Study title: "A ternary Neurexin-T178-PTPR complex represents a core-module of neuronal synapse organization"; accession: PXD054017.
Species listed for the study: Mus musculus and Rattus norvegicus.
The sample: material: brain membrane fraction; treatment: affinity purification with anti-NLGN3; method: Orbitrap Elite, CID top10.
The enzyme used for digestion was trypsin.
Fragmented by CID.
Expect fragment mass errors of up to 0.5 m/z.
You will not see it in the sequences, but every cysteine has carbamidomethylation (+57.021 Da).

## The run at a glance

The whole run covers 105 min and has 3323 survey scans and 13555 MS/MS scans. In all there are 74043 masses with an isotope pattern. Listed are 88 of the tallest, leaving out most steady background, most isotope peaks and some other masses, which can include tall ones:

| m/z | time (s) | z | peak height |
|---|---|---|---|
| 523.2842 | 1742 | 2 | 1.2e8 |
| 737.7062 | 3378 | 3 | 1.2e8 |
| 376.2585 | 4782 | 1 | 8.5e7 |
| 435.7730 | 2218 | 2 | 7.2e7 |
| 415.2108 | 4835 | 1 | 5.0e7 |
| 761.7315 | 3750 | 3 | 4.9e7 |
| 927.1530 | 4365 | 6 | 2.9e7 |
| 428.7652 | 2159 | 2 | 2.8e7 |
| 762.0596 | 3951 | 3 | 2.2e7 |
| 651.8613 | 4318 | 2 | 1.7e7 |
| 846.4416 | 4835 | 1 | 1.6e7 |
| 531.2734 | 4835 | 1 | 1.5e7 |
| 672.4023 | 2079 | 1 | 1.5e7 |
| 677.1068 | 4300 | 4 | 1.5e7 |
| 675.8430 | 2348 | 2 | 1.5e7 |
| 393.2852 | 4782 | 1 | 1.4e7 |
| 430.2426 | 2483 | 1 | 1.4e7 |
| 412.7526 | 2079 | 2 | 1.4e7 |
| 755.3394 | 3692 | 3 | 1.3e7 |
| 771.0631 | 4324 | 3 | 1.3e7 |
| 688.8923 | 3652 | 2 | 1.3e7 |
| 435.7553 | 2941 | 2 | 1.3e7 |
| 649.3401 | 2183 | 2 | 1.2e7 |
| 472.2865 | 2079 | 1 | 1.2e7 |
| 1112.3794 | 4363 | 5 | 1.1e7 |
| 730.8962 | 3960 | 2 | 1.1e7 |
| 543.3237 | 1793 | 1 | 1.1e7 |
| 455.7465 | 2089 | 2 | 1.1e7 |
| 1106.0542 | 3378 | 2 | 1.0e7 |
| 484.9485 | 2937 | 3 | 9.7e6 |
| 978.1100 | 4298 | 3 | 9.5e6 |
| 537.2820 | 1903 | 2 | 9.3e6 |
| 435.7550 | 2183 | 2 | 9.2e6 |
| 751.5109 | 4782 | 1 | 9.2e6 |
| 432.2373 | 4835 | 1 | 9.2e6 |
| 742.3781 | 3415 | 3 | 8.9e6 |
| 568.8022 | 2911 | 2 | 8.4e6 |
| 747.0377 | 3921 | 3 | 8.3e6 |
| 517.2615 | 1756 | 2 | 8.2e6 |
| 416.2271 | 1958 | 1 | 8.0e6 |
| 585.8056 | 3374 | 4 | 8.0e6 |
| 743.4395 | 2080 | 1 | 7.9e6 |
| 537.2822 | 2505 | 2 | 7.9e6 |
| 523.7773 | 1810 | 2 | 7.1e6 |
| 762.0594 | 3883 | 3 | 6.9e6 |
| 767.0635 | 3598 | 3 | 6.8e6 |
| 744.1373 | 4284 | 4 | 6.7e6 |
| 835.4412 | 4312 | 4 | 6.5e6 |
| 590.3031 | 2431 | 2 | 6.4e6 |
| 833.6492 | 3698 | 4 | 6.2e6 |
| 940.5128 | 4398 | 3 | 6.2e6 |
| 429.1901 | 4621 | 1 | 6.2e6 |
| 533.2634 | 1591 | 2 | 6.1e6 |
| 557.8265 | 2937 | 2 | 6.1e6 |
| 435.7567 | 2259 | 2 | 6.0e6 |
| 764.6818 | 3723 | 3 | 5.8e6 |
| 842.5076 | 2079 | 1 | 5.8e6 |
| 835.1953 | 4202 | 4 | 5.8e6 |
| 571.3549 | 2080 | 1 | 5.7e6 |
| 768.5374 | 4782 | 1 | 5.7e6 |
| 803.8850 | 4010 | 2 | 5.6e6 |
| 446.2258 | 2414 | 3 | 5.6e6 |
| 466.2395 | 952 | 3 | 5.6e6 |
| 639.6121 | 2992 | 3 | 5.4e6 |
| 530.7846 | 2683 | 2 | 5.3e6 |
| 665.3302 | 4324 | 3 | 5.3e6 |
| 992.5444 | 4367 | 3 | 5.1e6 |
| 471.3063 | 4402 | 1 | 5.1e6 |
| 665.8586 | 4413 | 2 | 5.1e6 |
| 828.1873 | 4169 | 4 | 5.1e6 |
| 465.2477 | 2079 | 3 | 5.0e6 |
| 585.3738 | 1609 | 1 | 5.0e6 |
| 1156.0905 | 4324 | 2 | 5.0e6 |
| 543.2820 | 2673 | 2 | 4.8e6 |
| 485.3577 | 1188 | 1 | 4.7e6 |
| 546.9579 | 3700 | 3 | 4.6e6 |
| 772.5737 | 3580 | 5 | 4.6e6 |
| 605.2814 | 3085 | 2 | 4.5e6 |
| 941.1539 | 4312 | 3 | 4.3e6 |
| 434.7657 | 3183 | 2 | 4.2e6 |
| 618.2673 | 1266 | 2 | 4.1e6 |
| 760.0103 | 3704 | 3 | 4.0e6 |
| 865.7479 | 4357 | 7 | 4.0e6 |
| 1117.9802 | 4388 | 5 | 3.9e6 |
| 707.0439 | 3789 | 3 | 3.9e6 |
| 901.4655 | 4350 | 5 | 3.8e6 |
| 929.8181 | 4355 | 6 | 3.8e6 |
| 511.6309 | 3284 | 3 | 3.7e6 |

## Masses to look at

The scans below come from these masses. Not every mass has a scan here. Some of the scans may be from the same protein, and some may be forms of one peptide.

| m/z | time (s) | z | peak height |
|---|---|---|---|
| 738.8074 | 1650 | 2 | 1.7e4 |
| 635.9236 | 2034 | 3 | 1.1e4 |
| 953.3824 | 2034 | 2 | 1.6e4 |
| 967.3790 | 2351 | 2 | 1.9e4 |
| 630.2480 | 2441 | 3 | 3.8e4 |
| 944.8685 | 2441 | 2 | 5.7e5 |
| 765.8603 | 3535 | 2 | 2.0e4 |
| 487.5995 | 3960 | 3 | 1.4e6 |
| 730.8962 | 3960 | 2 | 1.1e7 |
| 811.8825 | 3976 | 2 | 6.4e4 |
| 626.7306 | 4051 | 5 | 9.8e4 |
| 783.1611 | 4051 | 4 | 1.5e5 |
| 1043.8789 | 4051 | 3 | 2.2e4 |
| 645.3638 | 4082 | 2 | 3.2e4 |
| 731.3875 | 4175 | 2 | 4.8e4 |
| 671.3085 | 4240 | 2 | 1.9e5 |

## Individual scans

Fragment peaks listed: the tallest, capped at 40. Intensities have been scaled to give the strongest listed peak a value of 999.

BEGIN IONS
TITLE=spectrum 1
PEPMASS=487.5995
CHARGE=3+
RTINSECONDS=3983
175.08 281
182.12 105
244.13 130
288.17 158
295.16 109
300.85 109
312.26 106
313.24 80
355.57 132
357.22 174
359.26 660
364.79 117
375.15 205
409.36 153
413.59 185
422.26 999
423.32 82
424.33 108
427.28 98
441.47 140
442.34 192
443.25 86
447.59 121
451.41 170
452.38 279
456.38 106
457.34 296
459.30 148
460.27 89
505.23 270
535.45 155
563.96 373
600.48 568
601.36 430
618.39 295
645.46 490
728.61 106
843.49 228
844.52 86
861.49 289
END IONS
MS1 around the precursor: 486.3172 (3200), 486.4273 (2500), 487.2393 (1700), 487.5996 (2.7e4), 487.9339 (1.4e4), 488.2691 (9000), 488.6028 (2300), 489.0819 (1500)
Peptide: GNYGLLDQIQALR
Chance of being right: 99%
Ions assigned: 422.26 y7++; 359.26 y3; 600.48 y5; 645.46 y11++; 563.96 y10++; 618.39 b6; 861.49 b8; 175.08 y1; 505.23 b5; 843.49 y7; 375.15 b4-NH3; 288.17 y2; 535.45 y9++; 364.79 y6++; 300.85 y5++ or b6-H2O++; 844.52 y7 iso1

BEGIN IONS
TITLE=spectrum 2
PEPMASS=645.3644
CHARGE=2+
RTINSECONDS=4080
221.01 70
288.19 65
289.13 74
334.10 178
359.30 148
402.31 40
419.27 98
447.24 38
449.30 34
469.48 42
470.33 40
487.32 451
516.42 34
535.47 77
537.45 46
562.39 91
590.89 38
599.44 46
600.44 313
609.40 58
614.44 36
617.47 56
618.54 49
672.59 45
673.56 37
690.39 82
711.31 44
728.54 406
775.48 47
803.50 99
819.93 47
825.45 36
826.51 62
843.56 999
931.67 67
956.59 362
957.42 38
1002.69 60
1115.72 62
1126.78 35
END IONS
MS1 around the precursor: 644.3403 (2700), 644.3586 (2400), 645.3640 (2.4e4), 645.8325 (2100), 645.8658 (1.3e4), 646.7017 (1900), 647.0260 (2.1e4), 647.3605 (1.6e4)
Against scan 1, the neutral mass is about 171.06 Da lighter. Recurring here: that scan's y2, y3, y5, y7 and y9++. Shifted by that mass: scan 1's b5 to 334.10 (b3 here), b6 to 447.24 (b4 here), b8 to 690.39 (b6 here).
Peptide: YGLLDQIQALR
Chance of being right: 99%
Ions assigned: 843.56 y7; 487.32 y4; 728.54 y6; 956.59 y8; 600.44 y5; 334.10 b3; 359.30 y3; 803.50 b7; 419.27 a4; 562.39 b5; 690.39 b6; 535.47 y9++; 221.01 b2; 931.67 b8; 288.19 y2; 1115.72 b10; 826.51 y7-NH3; 1002.69 b9; 775.48 a7; 957.42 y8 iso1; 447.24 b4; 825.45 y7-H2O; 1126.78 y10

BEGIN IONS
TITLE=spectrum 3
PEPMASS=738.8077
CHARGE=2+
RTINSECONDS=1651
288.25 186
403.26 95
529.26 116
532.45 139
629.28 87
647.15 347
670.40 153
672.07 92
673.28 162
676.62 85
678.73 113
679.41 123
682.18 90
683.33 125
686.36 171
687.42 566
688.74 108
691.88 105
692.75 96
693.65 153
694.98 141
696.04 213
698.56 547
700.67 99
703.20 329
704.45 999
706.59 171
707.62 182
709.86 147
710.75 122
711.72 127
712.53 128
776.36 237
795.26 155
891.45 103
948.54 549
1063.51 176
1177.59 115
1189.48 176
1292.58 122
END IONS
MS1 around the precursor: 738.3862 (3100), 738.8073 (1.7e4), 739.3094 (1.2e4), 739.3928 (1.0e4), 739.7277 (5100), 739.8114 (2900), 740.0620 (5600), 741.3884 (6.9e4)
Peptide: LADNDGDEDEDIR
Chance of being right: 99%
Ions assigned: 948.54 y8; 647.15 y11++; 776.36 y6; 288.25 y2; 1063.51 y9; 1189.48 b11; 673.28 y12-H2O++ or a7; 532.45 y4 or y9++; 683.33 b7-H2O; 1292.58 y11; 529.26 b5; 1177.59 y10; 891.45 y7; 403.26 y3; 629.28 y5-H2O

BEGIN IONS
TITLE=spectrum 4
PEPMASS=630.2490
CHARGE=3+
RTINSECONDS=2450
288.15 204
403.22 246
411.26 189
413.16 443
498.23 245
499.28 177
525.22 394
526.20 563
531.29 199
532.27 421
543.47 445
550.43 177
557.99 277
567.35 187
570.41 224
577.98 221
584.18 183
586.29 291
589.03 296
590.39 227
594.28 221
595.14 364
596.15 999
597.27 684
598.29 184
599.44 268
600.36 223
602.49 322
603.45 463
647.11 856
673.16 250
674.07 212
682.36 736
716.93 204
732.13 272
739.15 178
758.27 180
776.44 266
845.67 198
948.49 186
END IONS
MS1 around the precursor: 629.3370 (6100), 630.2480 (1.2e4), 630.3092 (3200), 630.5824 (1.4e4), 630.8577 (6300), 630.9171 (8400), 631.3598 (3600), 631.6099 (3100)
Compared with scan 3, the neutral mass is about 412.12 Da heavier. Shared peaks include that scan's y2, y3, y6 and y8.
Peptide: [-17.0265]-QGEDLADNDGDEDEDIR
Chance of being right: 99%
Ions assigned: 647.11 y11++ or y5; 682.36 y12++; 526.20 b5; 413.16 b4; 532.27 y4; 776.44 y6; 403.22 y3; 498.23 a5; 288.15 y2; 948.49 y8; 739.15 y13++

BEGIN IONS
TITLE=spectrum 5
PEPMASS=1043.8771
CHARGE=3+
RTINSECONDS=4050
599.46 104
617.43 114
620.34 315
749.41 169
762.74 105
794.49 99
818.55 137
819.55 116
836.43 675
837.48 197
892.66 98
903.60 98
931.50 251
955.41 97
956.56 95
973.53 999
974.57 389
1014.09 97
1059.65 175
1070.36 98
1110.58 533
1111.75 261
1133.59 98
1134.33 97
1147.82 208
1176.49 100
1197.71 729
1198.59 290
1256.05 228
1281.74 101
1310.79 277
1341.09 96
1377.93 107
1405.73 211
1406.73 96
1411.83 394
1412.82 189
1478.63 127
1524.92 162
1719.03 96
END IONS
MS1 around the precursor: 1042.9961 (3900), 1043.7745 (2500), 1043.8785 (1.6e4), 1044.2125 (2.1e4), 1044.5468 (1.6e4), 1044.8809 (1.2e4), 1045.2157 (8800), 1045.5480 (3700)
Peptide: RITVFGSGIGASCVSLLTLSHHSEGLFQR
Chance of being right: 99%
Ions assigned: 973.53 y8; 1197.71 y10; 836.43 y7; 1110.58 y9; 1411.83 y12; 974.57 y8 iso1; 620.34 y5; 1198.59 y10 iso1; 1310.79 y11; 1111.75 y9 iso1; 931.50 b9; 1256.05 b24++; 1405.73 b14; 1147.82 b22++ or y21-H2O++; 837.48 y7 iso1; 1412.82 y12 iso1; 1059.65 b11; 749.41 y6; 1524.92 y13; 818.55 b8; 1478.63 b28++ or y28-H2O++; 617.43 b5; 599.46 y10++ or b5-H2O; 794.49 b16-H2O++ or b23+++; 903.60 a9 or y16-H2O++; 1070.36 b21-H2O++; 1719.03 b17; 1406.73 b14 iso1; 1341.09 b26++

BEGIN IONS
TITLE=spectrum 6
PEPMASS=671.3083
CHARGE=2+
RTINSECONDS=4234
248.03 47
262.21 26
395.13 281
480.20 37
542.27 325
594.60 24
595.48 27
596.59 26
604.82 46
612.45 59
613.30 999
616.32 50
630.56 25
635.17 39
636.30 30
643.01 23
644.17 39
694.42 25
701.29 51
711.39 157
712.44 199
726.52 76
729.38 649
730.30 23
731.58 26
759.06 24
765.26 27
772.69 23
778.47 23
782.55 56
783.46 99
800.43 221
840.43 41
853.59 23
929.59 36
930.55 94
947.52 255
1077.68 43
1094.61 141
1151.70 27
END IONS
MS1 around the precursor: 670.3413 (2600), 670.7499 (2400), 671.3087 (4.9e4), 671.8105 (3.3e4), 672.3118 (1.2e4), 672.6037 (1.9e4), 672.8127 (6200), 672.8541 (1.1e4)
Peptide: WVSENIAFFGGD
Chance of being right: 99%
Ions assigned: 613.30 y6; 729.38 b6; 542.27 y5; 395.13 y4; 947.52 b8; 800.43 b7; 712.44 b6-NH3; 711.39 b6-H2O; 1094.61 b9; 783.46 b7-NH3; 930.55 b8-NH3; 726.52 y7; 782.55 b7-H2O; 616.32 b5; 248.03 y3; 1077.68 b9-NH3; 840.43 y8; 929.59 b8-H2O; 1151.70 b10; 730.30 b6 iso1

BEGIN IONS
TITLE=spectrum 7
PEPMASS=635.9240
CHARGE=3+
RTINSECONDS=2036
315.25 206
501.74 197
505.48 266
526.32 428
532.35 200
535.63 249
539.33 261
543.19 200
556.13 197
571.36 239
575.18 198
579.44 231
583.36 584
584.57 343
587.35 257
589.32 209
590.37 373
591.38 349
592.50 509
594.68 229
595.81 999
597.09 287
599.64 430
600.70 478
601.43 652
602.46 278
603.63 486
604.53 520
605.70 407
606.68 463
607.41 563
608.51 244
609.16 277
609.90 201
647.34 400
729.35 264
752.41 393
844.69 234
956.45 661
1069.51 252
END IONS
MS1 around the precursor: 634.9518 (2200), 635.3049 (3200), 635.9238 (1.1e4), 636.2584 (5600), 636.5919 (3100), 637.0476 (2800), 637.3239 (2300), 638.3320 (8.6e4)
Peptide: QGEDLADNDGDEDEDIR
Chance of being right: 90%
Ions assigned: 647.34 y5; 752.41 b14++; 729.35 b7; 589.32 y10++; 315.25 b3; 532.35 y4 or y9++; 543.19 b5

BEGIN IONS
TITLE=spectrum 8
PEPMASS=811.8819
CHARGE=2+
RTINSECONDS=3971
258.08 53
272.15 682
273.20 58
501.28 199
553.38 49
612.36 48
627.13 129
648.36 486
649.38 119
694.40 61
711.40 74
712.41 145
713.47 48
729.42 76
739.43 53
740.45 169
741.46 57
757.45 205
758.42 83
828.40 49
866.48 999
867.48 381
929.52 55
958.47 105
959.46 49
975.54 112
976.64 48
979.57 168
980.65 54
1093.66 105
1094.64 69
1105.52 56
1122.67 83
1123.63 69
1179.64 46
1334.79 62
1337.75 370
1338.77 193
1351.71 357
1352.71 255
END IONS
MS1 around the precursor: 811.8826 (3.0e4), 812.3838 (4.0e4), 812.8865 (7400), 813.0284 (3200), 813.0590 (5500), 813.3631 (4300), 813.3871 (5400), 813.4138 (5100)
Peptide: WVS[+27.9949]ENIAFFGGDPR
Chance of being right: 80%
Not ruled out: [+27.9949]-WVSENIAFFGGDPR (10%)
Localization is not certain.
Ions assigned, taking the likeliest candidate: 866.48 y8; 272.15 y2; 648.36 y6; 867.48 y8 iso1; 1337.75 y12; 1351.71 b12; 1352.71 b12 iso1; 757.45 b6; 501.28 y5; 1338.77 y12 iso1; 740.45 b6-NH3; 979.57 y9; 649.38 y6 iso1; 975.54 b8; 1093.66 y10; 958.47 b8-NH3; 758.42 b6 iso1; 1122.67 b9; 729.42 a6; 1123.63 b9 iso1; 1334.79 b12-NH3; 741.46 b6-NH3 iso1; 1105.52 b9-NH3; 980.65 y9 iso1; 739.43 b6-H2O; 959.46 b8-NH3 iso1; 828.40 b7; 976.64 b8 iso1; 1179.64 b10

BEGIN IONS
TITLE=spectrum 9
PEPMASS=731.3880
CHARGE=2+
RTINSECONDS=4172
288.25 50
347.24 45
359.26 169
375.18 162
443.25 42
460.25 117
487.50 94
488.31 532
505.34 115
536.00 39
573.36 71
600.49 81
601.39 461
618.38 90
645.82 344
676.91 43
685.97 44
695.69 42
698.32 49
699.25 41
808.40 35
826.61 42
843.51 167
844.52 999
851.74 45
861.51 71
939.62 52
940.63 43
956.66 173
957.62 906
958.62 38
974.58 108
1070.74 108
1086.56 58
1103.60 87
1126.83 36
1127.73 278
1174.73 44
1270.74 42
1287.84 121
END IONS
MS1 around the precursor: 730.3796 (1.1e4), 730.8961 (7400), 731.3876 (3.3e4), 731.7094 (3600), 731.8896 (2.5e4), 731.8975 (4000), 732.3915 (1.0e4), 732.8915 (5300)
Against scan 1, this peptide measures about 0.98 Da heavier. Recurring here: that scan's b5, b6, b8, y2, y3 and y11++.
Peptide: GNYGLLDQIQ[+0.9840]ALR
Chance of being right: 99%
Ions assigned: 844.52 y7; 957.62 y8; 488.31 y4; 601.39 y5; 645.82 y11++; 1127.73 y10; 956.66 b9-H2O; 359.26 y3; 843.51 b8-H2O; 375.18 b4-NH3; 1287.84 b12; 505.34 b5; 1070.74 y9; 974.58 b9; 618.38 b6; 1103.60 b10; 600.49 b6-H2O; 861.51 b8; 1086.56 b10-NH3; 939.62 y8-H2O; 288.25 y2; 1174.73 b11; 1270.74 b12-NH3; 826.61 y7-H2O; 536.00 y9++; 958.62 y8 iso1

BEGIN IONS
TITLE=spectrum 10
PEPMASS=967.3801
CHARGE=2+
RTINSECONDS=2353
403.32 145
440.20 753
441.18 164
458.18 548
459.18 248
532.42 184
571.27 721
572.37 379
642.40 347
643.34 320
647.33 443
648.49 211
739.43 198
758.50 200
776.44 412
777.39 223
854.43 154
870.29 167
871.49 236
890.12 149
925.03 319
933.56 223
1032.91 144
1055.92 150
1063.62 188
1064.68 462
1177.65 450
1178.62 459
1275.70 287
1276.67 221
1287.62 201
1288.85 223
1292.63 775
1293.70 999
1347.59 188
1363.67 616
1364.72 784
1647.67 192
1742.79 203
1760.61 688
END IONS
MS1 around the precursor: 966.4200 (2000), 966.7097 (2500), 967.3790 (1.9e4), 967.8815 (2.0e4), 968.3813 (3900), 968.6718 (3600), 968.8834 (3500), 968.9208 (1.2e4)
Relative to scan 4, the neutral mass is about 45.02 Da heavier. The peaks in common include scan 4's y3, y4 and y6. Shifted by that mass: that scan's b4 to 458.18, b5 to 571.27.
Peptide: [+27.9949]-QGEDLADNDGDEDEDIR
Chance of being right: 85%
Ions assigned: 1292.63 y11; 440.20 b4-H2O; 571.27 b5; 1363.67 y12; 458.18 b4; 1177.65 y10; 647.33 y5; 776.44 y6; 642.40 b6; 871.49 b8; 777.39 y6 iso1; 648.49 y5 iso1; 1742.79 b16-NH3; 1287.62 b12; 758.50 y6-H2O; 739.43 b7-H2O; 1063.62 y9; 532.42 y4; 854.43 b8-NH3; 403.32 y3

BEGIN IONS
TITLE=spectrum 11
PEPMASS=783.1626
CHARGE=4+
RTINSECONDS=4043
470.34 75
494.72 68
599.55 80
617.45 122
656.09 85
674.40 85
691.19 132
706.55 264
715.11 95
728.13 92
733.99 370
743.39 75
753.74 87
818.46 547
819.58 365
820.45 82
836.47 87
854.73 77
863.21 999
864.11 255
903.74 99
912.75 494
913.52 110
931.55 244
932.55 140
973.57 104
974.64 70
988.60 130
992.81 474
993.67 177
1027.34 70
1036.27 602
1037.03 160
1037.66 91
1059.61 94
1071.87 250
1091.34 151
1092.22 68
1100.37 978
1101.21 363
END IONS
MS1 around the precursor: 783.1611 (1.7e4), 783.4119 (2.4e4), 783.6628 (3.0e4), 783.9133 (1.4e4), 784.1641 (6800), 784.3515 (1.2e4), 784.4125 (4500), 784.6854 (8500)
Same neutral mass as scan 5, in a different charge state and at about the same time. The peaks in common include that scan's b5, b8, b9, b11, y7 and y8.
Peptide: RITVFGSGIGASCVSLLTLSHHSEGLFQR
Chance of being right: 99%
Ions assigned: 863.21 y15++; 1100.37 y20++; 1036.27 y18++; 818.46 b8; 912.75 y16++; 992.81 y17++; 733.99 y20+++; 706.55 y12++; 1071.87 y19++; 931.55 b9; 932.55 b9 iso1; 691.19 y18+++; 988.60 b10; 617.45 b5; 973.57 y8; 1059.61 b11; 836.47 y7; 674.40 b6; 656.09 y11++ or y17-H2O+++; 470.34 b4; 743.39 b7-H2O; 974.64 y8 iso1; 494.72 b10++

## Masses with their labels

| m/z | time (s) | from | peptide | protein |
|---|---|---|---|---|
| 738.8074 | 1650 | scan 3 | LADNDGDEDEDIR | Nlgn3 |
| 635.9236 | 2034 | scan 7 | QGEDLADNDGDEDEDIR | Nlgn3 |
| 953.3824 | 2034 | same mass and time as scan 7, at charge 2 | QGEDLADNDGDEDEDIR | Nlgn3 |
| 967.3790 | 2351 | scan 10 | [+27.9949]-QGEDLADNDGDEDEDIR | Nlgn3 |
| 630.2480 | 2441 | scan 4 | [-17.0265]-QGEDLADNDGDEDEDIR | Nlgn3 |
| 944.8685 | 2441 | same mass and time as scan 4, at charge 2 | [-17.0265]-QGEDLADNDGDEDEDIR | Nlgn3 |
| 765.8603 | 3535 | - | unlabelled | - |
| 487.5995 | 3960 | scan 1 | GNYGLLDQIQALR | Nlgn3 (or a close relative) |
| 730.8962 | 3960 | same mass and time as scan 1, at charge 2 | GNYGLLDQIQALR | Nlgn3 (or a close relative) |
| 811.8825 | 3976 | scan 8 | WVS[+27.9949]ENIAFFGGDPR (site uncertain) | Nlgn3 |
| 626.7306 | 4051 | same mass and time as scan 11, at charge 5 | RITVFGSGIGASCVSLLTLSHHSEGLFQR | Nlgn3 |
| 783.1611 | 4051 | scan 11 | RITVFGSGIGASCVSLLTLSHHSEGLFQR | Nlgn3 |
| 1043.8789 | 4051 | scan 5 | RITVFGSGIGASCVSLLTLSHHSEGLFQR | Nlgn3 |
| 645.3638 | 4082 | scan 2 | YGLLDQIQALR | Nlgn3 (or a close relative) |
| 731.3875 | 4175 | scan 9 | GNYGLLDQIQ[+0.9840]ALR | Nlgn3 (or a close relative) |
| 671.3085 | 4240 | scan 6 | WVSENIAFFGGD | Nlgn3 |

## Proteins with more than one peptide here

- Scans 1, 2, 3, 4, 5, 6, 7, 8, 9, 10 and 11: 7 peptides of Neuroligin-3 (Nlgn3, Q8BYM5, Mus musculus). These scans cover residues 156-172 and 231-286 of its 825 residues. 2 of the peptides could also come from a close relative.